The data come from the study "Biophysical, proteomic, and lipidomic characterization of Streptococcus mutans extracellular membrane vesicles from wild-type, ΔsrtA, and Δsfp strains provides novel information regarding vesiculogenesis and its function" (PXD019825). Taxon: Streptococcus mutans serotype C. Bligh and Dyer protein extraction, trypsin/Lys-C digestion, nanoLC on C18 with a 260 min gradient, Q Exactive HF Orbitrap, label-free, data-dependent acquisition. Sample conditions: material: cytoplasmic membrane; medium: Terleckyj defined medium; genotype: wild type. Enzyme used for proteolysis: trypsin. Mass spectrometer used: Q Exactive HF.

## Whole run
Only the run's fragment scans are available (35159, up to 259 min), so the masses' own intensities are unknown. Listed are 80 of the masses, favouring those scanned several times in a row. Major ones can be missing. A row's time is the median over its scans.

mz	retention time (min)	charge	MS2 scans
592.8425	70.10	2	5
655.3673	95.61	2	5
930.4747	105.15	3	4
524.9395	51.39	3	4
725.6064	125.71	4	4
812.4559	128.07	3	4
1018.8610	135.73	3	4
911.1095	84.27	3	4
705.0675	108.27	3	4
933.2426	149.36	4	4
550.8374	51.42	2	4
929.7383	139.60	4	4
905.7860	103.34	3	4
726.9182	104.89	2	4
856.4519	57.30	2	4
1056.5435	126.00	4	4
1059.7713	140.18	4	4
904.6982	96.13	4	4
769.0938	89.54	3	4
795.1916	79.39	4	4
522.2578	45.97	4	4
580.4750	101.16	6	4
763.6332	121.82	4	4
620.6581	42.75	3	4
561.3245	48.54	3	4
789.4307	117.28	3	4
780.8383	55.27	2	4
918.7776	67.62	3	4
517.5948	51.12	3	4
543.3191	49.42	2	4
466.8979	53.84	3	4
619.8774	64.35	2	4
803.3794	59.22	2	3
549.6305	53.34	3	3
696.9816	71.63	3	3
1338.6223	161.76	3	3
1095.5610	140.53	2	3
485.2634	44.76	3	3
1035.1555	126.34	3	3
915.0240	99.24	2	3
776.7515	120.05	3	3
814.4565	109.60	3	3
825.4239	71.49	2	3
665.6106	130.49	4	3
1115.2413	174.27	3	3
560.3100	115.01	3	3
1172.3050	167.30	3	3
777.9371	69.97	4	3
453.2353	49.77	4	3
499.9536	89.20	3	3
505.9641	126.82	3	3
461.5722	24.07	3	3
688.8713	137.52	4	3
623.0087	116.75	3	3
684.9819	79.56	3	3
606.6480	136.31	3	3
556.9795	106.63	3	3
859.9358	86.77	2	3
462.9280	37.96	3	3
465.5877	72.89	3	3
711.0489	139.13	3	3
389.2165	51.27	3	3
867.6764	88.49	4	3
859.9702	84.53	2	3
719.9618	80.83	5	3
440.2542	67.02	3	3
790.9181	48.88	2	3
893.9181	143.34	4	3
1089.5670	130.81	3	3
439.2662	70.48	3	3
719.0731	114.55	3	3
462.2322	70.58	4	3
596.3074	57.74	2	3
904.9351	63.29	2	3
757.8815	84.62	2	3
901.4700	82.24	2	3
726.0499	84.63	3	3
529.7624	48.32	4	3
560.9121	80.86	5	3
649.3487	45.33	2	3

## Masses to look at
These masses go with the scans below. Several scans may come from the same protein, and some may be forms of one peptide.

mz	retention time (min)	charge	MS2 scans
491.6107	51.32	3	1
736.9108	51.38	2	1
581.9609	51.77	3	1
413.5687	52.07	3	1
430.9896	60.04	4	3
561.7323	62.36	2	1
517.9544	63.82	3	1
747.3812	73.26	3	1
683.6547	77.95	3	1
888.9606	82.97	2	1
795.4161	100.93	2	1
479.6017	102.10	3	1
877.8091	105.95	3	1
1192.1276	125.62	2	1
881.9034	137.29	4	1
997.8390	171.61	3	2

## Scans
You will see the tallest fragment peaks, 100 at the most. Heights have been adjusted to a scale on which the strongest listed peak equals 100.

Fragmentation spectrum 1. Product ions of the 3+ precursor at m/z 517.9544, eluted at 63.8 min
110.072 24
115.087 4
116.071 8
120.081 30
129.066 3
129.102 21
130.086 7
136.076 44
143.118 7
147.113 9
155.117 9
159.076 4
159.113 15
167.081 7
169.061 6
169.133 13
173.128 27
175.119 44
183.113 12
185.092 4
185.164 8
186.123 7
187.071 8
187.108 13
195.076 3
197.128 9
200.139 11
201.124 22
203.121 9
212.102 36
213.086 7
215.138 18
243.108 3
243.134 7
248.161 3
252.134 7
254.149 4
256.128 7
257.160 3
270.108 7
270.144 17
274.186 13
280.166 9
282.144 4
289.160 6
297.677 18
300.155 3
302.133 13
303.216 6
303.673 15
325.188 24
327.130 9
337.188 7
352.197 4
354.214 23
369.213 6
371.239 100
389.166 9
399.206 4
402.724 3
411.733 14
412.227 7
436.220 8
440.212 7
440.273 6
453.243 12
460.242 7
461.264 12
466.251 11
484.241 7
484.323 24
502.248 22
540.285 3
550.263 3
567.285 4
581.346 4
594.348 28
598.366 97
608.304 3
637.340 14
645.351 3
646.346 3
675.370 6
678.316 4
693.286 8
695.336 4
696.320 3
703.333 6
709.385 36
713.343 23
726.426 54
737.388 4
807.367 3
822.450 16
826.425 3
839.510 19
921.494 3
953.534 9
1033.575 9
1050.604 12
Ions assigned: 175.12 (y1 +R) | 274.19 (y2 +V) | 371.24 (y3 +P) | 186.12 (y3 2+) | 484.32 (y4 +I) | 598.37 (y5 +N) | 726.43 (y6 +Q) | 839.51 (y7 +L) | 1050.60 (y9 +PN) | 201.12 (b2 +LS) | 502.25 (b5 +SVD) | 713.34 (b7 +PN) | 826.43 (b8 +L) | 257.16 (y2-NH3) | 354.21 (y3-NH3) | 581.35 (y5-NH3) | 1033.58 (y9-NH3) | 183.11 (b2-H2O) | 270.14 (b3-H2O) | 369.21 (b4-H2O) | 484.24 (b5-H2O) | 695.34 (b7-H2O) | 696.32 (b7-NH3) | 173.13 (a2) | 159.11 (int SV-CO) | 169.13 (int PV-CO) | 185.09 (int DP-CO) | 187.11 (int SV) | 197.13 (int PV) | 212.10 (int PN) | 213.09 (int DP) | 243.11 (int QN) | 302.13 (int SVD) | 325.19 (int PNL) | 327.13 (int DPN) | 389.17 (int SSVD) | 440.21 (int DPNL) | 453.24 (int PNLQ) | 567.29 (int PNLQN)
Rank 1: LSSVDPNLQNIPVR, probability 99%
Source protein: DNA polymerase I (polI, Q8DVZ5)

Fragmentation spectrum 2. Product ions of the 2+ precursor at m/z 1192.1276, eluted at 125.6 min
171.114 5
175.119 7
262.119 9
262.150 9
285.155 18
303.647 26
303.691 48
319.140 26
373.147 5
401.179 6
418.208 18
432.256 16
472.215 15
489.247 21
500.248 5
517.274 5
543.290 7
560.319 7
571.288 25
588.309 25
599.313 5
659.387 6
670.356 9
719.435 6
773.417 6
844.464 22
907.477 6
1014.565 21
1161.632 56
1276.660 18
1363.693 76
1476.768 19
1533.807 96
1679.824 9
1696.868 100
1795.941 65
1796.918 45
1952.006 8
Ions assigned: 175.12 (y1 +R) | 262.15 (y2 +S) | 432.26 (y4 +GI) | 659.39 (y6 +NL) | 773.42 (y7 +N) | 844.46 (y8 +A) | 1014.57 (y10 +GL) | 1161.63 (y11 +F) | 1276.66 (y12 +D) | 1363.69 (y13 +S) | 1476.77 (y14 +I) | 1533.81 (y15 +G) | 1696.87 (y16 +Y) | 1795.94 (y17 +V) | 171.11 (b2 +AV) | 285.16 (b3 +N) | 489.25 (b5 +FG) | 588.31 (b6 +V) | 907.48 (b9 +VYG) | 1952.01 (b19) | 1679.82 (y16-NH3) | 472.22 (b5-NH3) | 571.29 (b6-NH3) | 670.36 (b7-NH3) | 560.32 (a6) | 262.12 (int NF) | 319.14 (int NFG) | 418.21 (int VNFG)
Rank 1: AVNFGVVYGISDFGLANNLGISR, probability 99%
Source protein: DNA polymerase I (polI, Q8DVZ5)

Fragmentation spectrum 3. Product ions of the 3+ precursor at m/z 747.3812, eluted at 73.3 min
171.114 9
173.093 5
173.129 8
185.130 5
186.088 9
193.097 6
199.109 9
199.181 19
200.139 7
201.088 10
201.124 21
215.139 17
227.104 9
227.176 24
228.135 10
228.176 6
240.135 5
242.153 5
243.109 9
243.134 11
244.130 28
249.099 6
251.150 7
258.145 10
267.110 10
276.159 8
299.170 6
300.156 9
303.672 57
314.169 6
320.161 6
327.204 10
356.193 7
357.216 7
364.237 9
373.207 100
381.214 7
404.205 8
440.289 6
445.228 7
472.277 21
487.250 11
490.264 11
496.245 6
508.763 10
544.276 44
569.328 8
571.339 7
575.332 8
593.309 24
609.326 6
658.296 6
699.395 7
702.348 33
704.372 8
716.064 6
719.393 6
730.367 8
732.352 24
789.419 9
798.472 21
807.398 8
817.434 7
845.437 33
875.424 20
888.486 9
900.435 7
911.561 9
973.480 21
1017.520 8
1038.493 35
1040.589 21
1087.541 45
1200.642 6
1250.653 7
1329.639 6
Ions assigned: 381.21 (y3 +SFK) | 496.25 (y4 +D) | 609.33 (y5 +I) | 875.42 (y7 +EH) | 1038.49 (y8 +Y) | 227.18 (b2 +LL) | 364.24 (b3 +H) | 508.76 (b9 2+) | 1087.54 (b10 +A) | 544.28 (b10 2+) | 1200.64 (b11 +I) | 199.18 (a2) | 240.14 (int GSL-H2O) | 258.15 (int GSL) | 314.17 (int LEA)
Rank 1: LLHEHGSLEAIYEHIDSFK selected as M+2, probability 99%
Source protein: DNA polymerase I (polI, Q8DVZ5)

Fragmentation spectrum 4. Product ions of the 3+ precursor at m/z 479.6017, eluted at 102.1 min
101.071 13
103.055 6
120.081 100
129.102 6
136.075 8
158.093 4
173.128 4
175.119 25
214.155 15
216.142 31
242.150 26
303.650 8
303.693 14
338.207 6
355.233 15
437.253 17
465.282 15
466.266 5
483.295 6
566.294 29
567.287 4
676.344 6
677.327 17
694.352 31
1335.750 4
Ions assigned: 175.12 (y1 +R) | 437.25 (y3 +YV) | 566.29 (y4 +E) | 694.35 (y5 +Q) | 242.15 (b2 +QI) | 355.23 (b3 +L) | 483.30 (b4 +Q) | 158.09 (y1-NH3) | 676.34 (y5-H2O) | 677.33 (y5-NH3) | 338.21 (b3-NH3) | 465.28 (b4-H2O) | 466.27 (b4-NH3) | 101.07 (a1) | 214.16 (a2) | 120.08 (Imm-F) | 136.08 (Imm-Y)
Rank 1: QILQLFQEYVR, probability 99%
Source protein: PsaA (psaA, Q93D91)

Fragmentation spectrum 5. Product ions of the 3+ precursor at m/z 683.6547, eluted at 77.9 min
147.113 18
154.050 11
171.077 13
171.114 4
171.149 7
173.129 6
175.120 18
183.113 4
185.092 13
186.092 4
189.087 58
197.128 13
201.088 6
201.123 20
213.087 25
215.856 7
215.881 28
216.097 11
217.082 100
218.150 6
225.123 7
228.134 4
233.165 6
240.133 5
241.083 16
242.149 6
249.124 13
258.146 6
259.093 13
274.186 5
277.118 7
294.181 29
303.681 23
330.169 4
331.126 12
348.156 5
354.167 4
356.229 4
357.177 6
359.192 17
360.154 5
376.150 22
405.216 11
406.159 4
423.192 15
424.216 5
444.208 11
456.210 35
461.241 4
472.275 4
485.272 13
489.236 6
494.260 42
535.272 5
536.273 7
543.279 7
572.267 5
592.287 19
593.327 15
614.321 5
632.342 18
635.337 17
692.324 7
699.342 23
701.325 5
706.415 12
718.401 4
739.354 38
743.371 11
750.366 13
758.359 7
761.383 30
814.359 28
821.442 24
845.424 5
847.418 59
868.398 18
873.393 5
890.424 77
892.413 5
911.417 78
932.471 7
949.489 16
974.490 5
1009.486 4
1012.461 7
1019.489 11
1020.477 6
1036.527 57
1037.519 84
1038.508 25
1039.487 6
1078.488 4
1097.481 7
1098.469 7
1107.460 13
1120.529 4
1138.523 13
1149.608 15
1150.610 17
Ions assigned: 147.11 (y1 +K) | 423.19 (y3 +M[+15.9949]E) | 536.27 (y4 +L) | 699.34 (y5 +Y) | 814.36 (y6 +D) | 911.42 (y7 +P) | 456.21 (y7 2+) | 1012.46 (y8 +T) | 356.23 (b4) | 485.27 (b5 +E) | 632.34 (b6 +F) | 761.38 (b7 +E) | 890.42 (b8 +E) | 1138.52 (b10 +FT) | 258.15 (y2-H2O) | 359.19 (y3-CH4SO) | 406.16 (y3-NH3) | 472.28 (y4-CH4SO) | 635.34 (y5-CH4SO) | 750.37 (y6-CH4SO) | 847.42 (y7-CH4SO) | 424.22 (y7-CH4SO 2+) | 614.32 (b6-H2O) | 743.37 (b7-H2O) | 873.39 (b8-NH3) | 1019.49 (b9-H2O) | 1020.48 (b9-NH3) | 1120.53 (b10-H2O) | 228.13 (int GVA) | 348.16 (int AEF) | 357.18 (int GVAE) | 376.15 (int PDY) | 489.24 (int PDYL)
Rank 1: KGVAEFEEFTPDYLM[+15.9949]EK, probability 99%
Source protein: DNA polymerase I (polI, Q8DVZ5)

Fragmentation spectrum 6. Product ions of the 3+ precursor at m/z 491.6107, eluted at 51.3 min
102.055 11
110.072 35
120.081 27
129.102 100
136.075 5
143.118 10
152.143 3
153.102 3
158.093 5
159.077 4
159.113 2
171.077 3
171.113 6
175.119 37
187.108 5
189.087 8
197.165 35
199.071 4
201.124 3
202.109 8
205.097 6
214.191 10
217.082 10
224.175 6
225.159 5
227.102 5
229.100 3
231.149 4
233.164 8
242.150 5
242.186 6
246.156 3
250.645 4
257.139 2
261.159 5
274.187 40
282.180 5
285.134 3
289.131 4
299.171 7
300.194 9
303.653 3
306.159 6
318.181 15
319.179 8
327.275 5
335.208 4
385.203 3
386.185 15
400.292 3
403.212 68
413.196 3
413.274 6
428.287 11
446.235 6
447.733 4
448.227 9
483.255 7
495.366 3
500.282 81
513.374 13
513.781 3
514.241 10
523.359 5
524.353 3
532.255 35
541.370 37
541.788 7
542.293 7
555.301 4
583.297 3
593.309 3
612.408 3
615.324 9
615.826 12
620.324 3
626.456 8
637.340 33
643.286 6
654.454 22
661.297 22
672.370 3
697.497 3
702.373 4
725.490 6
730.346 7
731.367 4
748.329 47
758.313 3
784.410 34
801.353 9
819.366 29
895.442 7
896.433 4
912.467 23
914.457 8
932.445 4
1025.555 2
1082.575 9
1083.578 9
Ions assigned: 175.12 (y1 +R) | 306.16 (y2 +M) | 403.21 (y3 +P) | 202.11 (y3 2+) | 532.26 (y4 +E) | 661.30 (y5 +E) | 748.33 (y6 +S) | 819.37 (y7 +A) | 932.45 (y8 +L) | 242.19 (b2 +KI) | 428.29 (b4 +SV) | 541.37 (b5 +L) | 654.45 (b6 +L) | 725.49 (b7 +A) | 158.09 (y1-NH3) | 289.13 (y2-NH3) | 385.20 (y3-H2O) | 386.19 (y3-NH3) | 514.24 (y4-H2O) | 643.29 (y5-H2O) | 801.35 (y7-H2O) | 224.18 (b2-H2O) | 225.16 (b2-NH3) | 523.36 (b5-H2O) | 214.19 (a2) | 400.29 (a4) | 513.37 (a5) | 626.46 (a6) | 697.50 (a7) | 282.18 (int ISV-H2O) | 300.19 (int ISV) | 413.27 (int ISVL) | 102.06 (Imm-E)
Rank 1: KISVLLASEEPMR, probability 99%
Source protein: DNA polymerase I (polI, Q8DVZ5)

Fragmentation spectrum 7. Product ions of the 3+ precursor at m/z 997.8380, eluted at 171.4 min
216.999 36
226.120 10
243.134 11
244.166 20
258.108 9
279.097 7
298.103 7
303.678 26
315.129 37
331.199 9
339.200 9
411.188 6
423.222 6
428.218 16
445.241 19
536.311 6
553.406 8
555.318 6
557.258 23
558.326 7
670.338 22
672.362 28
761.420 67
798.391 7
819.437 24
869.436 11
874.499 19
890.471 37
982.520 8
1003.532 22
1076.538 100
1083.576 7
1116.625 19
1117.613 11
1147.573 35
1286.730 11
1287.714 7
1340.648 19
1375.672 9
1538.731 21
Ions assigned: 244.17 (y2 +PK) | 331.20 (y3 +S) | 445.24 (y4 +N) | 558.33 (y5 +I) | 672.36 (y6 +N) | 819.44 (y7 +F) | 890.47 (y8 +A) | 1076.54 (y10 +GE) | 1147.57 (y11 +A) | 1375.67 (y13 +DL) | 1538.73 (y14 +Y) | 315.13 (b3 +ANE) | 428.22 (b4 +I) | 557.26 (b5 +E) | 670.34 (b6 +L) | 798.39 (b7 +Q) | 869.44 (b8 +A) | 982.52 (b9 +L) | 1083.58 (b10 +T) | 1340.65 (b12 +QE) | 298.10 (b3-NH3) | 411.19 (b4-NH3) | 243.13 (int EI) | 258.11 (int QE) | 279.10 (int YD)
Rank 1: ANEIELQALTQEIYDLAGEAFNINSPK, probability 99%
Source protein: DNA polymerase I (polI, Q8DVZ5)
Probably co-isolated: KVILVGDGAVGSSYAFALVNQGIAQELGIIEIPQLFEK [z=4] - 423.22 (y3) | 536.31 (y4) | 553.41 (b5) | 761.42 (y6) | 874.50 (y7) | 1116.63 (y9) | 1286.73 (y11)

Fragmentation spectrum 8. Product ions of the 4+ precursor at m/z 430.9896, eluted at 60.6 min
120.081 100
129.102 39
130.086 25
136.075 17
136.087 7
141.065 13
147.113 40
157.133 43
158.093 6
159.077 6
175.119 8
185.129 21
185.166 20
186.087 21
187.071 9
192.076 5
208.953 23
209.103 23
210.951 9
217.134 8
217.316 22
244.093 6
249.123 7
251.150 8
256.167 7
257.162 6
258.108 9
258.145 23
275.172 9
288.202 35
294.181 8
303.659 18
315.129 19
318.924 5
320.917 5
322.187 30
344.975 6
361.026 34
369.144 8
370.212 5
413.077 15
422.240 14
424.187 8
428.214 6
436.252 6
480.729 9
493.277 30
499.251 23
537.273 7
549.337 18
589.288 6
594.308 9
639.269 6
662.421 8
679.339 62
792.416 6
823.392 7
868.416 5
Ions assigned: 147.11 (y1 +K) | 294.18 (y2 +F) | 436.25 (y4 +AA) | 549.34 (y5 +I) | 275.17 (y5 2+) | 662.42 (y6 +L) | 594.31 (y11 2+) | 129.10 (y1-H2O) | 130.09 (y1-NH3) | 185.17 (a2) | 258.15 (int ISG) | 322.19 (int LAH) | 120.08 (Imm-F)
Rank 1: VLAHISGDEHLIAAFK, probability 90%
Source protein: DNA polymerase I (polI, Q8DVZ5)
Probably co-isolated: AIANELGEAFQK [z=3] - 185.13 (b2) | 256.17 (b3) | 422.24 (y3) | 493.28 (y4) | 499.25 (b5) | 679.34 (y6) | 792.42 (y7)

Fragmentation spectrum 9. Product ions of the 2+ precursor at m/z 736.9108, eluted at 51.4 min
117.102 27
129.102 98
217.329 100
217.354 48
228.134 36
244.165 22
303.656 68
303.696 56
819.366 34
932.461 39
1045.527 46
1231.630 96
Ions assigned: 819.37 (y7) | 932.46 (y8 +L) | 1045.53 (y9 +L) | 1231.63 (y11 +SV)
Rank 1: KISVLLASEEPMR, probability 90%
Source protein: DNA polymerase I (polI, Q8DVZ5)

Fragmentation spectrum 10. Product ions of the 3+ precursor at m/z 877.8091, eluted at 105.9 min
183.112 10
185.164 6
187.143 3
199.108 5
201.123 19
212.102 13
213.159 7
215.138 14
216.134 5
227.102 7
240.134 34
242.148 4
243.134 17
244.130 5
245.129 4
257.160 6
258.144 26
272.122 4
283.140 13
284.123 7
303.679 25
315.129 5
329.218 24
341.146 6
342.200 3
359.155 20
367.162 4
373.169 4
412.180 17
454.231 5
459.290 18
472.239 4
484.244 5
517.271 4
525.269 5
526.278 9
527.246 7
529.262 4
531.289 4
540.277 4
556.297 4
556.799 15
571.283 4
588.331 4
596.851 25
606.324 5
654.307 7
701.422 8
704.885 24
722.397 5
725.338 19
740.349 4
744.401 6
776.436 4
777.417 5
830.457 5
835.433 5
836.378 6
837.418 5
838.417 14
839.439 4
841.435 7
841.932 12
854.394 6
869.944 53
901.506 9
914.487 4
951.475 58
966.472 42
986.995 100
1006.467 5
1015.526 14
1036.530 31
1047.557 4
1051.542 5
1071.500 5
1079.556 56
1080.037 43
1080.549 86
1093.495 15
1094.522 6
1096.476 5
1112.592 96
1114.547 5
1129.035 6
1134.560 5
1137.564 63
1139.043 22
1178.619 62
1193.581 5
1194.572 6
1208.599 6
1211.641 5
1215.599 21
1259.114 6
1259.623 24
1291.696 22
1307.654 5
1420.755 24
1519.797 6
Ions assigned: 459.29 (y4) | 588.33 (y5 +E) | 701.42 (y6 +L) | 830.46 (y7 +E) | 901.51 (y8 +A) | 1015.53 (y9 +N) | 1112.59 (y10 +P) | 556.80 (y10 2+) | 1211.64 (y11 +V) | 606.32 (y11 2+) | 245.13 (b2 +ML) | 722.40 (b6) | 837.42 (b7 +D) | 966.47 (b8 +E) | 1079.56 (b9 +I) | 540.28 (b9 2+) | 1178.62 (b10 +V) | 1291.70 (b11 +L) | 1420.76 (b12 +E) | 1519.80 (b13 +V) | 257.16 (y2-H2O) | 258.14 (y2-NH3) | 342.20 (y6-H2O 2+) | 283.14 (int PNA) | 315.13 (int NAE) | 412.18 (int PNAE) | 654.31 (int PNAELE)
Rank 1: MLLQVHDEIVLEVPNAELEAIQK, probability 99%
Source protein: DNA polymerase I (polI, Q8DVZ5)

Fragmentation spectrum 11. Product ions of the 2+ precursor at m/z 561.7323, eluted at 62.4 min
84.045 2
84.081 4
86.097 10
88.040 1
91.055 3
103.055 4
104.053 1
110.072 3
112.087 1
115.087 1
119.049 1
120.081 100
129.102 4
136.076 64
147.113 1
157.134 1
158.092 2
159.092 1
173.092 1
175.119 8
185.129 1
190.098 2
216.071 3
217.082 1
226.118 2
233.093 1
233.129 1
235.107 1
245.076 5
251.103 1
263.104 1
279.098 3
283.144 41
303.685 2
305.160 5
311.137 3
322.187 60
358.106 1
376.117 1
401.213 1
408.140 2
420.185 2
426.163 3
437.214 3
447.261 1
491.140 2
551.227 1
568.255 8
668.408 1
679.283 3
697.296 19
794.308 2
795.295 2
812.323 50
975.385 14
Ions assigned: 175.12 (y1 +R) | 322.19 (y2 +F) | 437.21 (y3 +D) | 568.26 (y4 +M) | 697.30 (y5 +E) | 812.32 (y6 +D) | 975.39 (y7 +Y) | 311.14 (b2 +FY) | 426.16 (b3 +D) | 158.09 (y1-NH3) | 305.16 (y2-NH3) | 420.19 (y3-NH3) | 551.23 (y4-NH3) | 679.28 (y5-H2O) | 794.31 (y6-H2O) | 795.30 (y6-NH3) | 283.14 (a2) | 217.08 (int DE-CO) | 235.11 (int DF-CO) | 245.08 (int DE) | 251.10 (int YD-CO) | 263.10 (int DF) | 279.10 (int YD) | 358.11 (int DEM-H2O) | 376.12 (int DEM) | 408.14 (int YDE) | 491.14 (int DEMD) | 84.05 (Imm-E-H2O) | 88.04 (Imm-D) | 104.05 (Imm-M) | 112.09 (Imm-R-NH3) | 120.08 (Imm-F) | 136.08 (Imm-Y)
Rank 1: FYDEMDFR, probability 99%
Source protein: DNA polymerase I (polI, Q8DVZ5)

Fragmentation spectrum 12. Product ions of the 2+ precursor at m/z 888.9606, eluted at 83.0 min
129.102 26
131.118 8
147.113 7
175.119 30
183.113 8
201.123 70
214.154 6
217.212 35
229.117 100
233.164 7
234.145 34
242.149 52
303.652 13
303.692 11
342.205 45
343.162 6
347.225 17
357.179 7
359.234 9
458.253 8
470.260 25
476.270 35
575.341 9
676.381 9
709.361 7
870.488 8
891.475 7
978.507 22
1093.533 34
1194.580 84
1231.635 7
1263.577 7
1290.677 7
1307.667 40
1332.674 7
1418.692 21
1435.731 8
Ions assigned: 147.11 (y1 +K) | 234.15 (y2 +S) | 347.23 (y3 +I) | 476.27 (y4 +E) | 575.34 (y5 +V) | 676.38 (y6 +T) | 891.48 (y8 +NT) | 978.51 (y9 +S) | 1093.53 (y10 +D) | 1194.58 (y11 +T) | 1307.67 (y12 +L) | 1435.73 (y13 +Q) | 229.12 (b2 +DL) | 342.21 (b3 +I) | 470.26 (b4 +Q) | 129.10 (y1-H2O) | 1418.69 (y13-NH3) | 709.36 (y13-H2O 2+) | 201.12 (a2) | 214.15 (int IQ-CO) | 242.15 (int IQ)
Rank 1: DLIQLTDSNTTVEISK, probability 99%
Source protein: DNA polymerase I (polI, Q8DVZ5)

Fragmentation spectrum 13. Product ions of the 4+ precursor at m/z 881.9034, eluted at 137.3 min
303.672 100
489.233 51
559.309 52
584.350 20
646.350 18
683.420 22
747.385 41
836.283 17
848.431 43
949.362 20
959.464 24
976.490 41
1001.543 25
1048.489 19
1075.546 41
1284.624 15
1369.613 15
Ions assigned: no ion series assigned
Rank 1: unassigned

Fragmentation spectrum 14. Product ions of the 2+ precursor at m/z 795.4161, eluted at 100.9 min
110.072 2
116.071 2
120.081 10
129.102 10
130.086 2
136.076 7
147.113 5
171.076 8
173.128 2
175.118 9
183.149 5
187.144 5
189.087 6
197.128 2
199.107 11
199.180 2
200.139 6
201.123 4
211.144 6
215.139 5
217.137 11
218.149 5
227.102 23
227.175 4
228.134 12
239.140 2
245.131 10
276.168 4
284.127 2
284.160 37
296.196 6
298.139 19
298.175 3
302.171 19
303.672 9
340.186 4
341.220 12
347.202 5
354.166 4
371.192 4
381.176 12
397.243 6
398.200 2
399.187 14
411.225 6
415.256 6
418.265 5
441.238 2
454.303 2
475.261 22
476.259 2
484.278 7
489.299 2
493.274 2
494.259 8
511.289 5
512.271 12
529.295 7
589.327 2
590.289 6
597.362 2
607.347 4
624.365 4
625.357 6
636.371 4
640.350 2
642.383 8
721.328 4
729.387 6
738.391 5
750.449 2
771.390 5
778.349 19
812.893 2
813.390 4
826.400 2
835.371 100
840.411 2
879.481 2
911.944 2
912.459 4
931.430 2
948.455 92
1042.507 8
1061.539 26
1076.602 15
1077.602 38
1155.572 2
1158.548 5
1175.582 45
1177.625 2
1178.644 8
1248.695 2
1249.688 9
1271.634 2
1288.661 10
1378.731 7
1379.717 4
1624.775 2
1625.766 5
Ions assigned: 175.12 (y1 +R) | 276.17 (y2 +T) | 347.20 (y3 +A) | 475.26 (y4 +Q) | 590.29 (y5 +D) | 721.33 (y6 +M) | 778.35 (y7 +G) | 835.37 (y8 +G) | 948.46 (y9 +L) | 1061.54 (y10 +I) | 1175.58 (y11 +N) | 1288.66 (y12 +L) | 189.09 (b2 +ST) | 302.17 (b3 +L) | 415.26 (b4 +L) | 529.30 (b5 +N) | 642.38 (b6 +I) | 931.43 (y9-NH3) | 1158.55 (y11-NH3) | 1271.63 (y12-NH3) | 171.08 (b2-H2O) | 284.16 (b3-H2O) | 397.24 (b4-H2O) | 511.29 (b5-H2O) | 512.27 (b5-NH3) | 624.37 (b6-H2O) | 625.36 (b6-NH3) | 187.14 (int TL-CO) | 197.13 (int TL-H2O) | 199.18 (int LL-CO) | 200.14 (int LN-CO) | 215.14 (int TL) | 227.18 (int LL) | 228.13 (int LN) | 341.22 (int LLN) | 454.30 (int LLNI)
Rank 1: STLLNILGGMDQATR, probability 99%
Source protein: PsaA (psaA, Q93D91)
Probably co-isolated: IPEATPTELFASLAK [z=2] - 147.11 (y1) | 211.14 (b2) | 218.15 (y2) | 340.19 (b3) | 411.23 (b4) | 418.27 (y4) | 489.30 (y5) | 636.37 (y6) | 1076.60 (y10)

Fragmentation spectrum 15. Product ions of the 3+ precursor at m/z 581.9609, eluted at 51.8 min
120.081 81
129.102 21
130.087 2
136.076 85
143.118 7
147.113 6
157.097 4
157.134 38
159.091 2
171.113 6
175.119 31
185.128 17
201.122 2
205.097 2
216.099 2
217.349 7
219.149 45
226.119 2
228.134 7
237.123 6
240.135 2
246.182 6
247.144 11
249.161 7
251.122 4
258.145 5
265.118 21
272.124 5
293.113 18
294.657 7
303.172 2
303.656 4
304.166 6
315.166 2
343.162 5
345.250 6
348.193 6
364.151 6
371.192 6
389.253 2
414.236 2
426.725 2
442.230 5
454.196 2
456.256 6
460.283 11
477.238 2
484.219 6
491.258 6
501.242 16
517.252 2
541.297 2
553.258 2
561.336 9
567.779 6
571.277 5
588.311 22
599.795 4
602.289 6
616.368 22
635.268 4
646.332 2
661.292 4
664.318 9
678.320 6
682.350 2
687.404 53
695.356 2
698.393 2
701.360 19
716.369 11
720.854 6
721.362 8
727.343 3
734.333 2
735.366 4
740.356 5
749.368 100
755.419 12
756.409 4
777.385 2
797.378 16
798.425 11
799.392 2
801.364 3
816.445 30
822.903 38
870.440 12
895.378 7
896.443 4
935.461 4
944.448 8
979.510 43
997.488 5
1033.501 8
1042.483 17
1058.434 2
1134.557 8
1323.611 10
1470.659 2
Ions assigned: 175.12 (y1 +R) | 501.24 (y4 +PND) | 251.12 (y4 2+) | 602.29 (y5 +T) | 701.36 (y6 +V) | 1042.48 (y9 +PED) | 599.80 (y10 2+ +R) | 664.32 (y11 2+ +E) | 720.85 (y12 2+ +I) | 749.37 (y13 2+ +G) | 822.90 (y14 2+ +F) | 247.14 (b2 +VF) | 304.17 (b3 +G) | 484.22 (y4-NH3) | 740.36 (y13-H2O 2+) | 219.15 (a2) | 456.26 (int GIER) | 120.08 (Imm-F) | 721.36 (y12 2+ M+1)
Rank 1: VFGIERPEDVTPNDR, probability 99%
Source protein: DNA polymerase I (polI, Q8DVZ5)
Probably co-isolated: ALYEAGVDVVK [z=2] - 147.11 (y1) | 185.13 (b2) | 246.18 (y2) | 345.25 (y3) | 348.19 (b3) | 477.24 (b4) | 616.37 (y6) | 687.40 (y7) | 816.45 (y8) | 979.51 (y9)

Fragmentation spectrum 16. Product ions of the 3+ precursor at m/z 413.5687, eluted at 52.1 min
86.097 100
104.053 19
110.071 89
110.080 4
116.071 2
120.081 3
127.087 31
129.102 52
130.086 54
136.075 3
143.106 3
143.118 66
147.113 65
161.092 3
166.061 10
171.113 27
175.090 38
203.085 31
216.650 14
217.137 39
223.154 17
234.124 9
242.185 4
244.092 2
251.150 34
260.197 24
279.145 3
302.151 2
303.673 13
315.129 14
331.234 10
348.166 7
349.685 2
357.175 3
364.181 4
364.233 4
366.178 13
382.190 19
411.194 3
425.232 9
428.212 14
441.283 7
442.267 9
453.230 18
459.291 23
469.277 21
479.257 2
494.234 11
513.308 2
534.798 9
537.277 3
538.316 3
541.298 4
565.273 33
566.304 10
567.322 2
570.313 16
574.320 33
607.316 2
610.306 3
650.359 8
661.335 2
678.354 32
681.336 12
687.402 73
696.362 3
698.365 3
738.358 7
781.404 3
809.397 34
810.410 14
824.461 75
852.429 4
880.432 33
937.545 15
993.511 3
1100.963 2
Ions assigned: 147.11 (y1 +K) | 260.20 (y2 +L) | 331.23 (y3 +A) | 459.29 (y4 +Q) | 574.32 (y5 +D) | 687.40 (y6 +L) | 824.46 (y7 +H) | 937.55 (y8 +I) | 469.28 (y8 2+) | 534.80 (y9 2+ +M) | 570.31 (y10 2+ +A) | 171.11 (b2 +VA) | 302.15 (b3 +M) | 129.10 (y1-H2O) | 130.09 (y1-NH3) | 242.19 (y2-H2O) | 441.28 (y4-H2O) | 442.27 (y4-NH3) | 143.12 (a2) | 175.09 (int AM-CO) | 203.09 (int AM) | 223.15 (int IH-CO) | 244.09 (int DQ) | 251.15 (int IH) | 315.13 (int DQA) | 357.18 (int LDQ) | 364.23 (int IHL) | 366.18 (int HLD) | 382.19 (int MIH) | 428.21 (int LDQA) | 453.23 (int AMIH) | 479.26 (int IHLD) | 494.23 (int HLDQ) | 86.10 (Imm-L/I) | 104.05 (Imm-M) | 110.07 (Imm-H)
Rank 1: VAMIHLDQALK, probability 99%
Source protein: DNA polymerase I (polI, Q8DVZ5)

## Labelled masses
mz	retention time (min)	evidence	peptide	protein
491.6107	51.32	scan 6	KISVLLASEEPMR	polI
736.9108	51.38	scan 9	KISVLLASEEPMR	polI
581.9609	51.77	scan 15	VFGIERPEDVTPNDR	polI
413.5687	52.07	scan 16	VAMIHLDQALK	polI
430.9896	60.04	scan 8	VLAHISGDEHLIAAFK	polI
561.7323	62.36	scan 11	FYDEMDFR	polI
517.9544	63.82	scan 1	LSSVDPNLQNIPVR	polI
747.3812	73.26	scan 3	LLHEHGSLEAIYEHIDSFK selected as M+2	polI
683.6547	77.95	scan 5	KGVAEFEEFTPDYLM[+15.9949]EK	polI
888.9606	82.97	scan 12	DLIQLTDSNTTVEISK	polI
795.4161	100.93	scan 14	STLLNILGGMDQATR	psaA
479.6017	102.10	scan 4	QILQLFQEYVR	psaA
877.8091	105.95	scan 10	MLLQVHDEIVLEVPNAELEAIQK	polI
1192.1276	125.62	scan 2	AVNFGVVYGISDFGLANNLGISR	polI
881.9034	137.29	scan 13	not assigned	-
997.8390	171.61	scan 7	ANEIELQALTQEIYDLAGEAFNINSPK	polI

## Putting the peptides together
- Scans 1, 2, 3, 5, 6, 7, 8, 9, 10, 11, 12, 15 and 16: 12 peptides of DNA polymerase I (polI, Q8DVZ5). These scans cover residues 143-175, 211-229, 279-286, 450-462, 506-532, 617-630, 662-677, 690-704, 709-731, 808-818 and 826-848 of its 878 residues.
- Scans 4 and 14: 2 peptides of PsaA (psaA, Q93D91). These scans cover residues 49-63 and 178-188 of its 235 residues.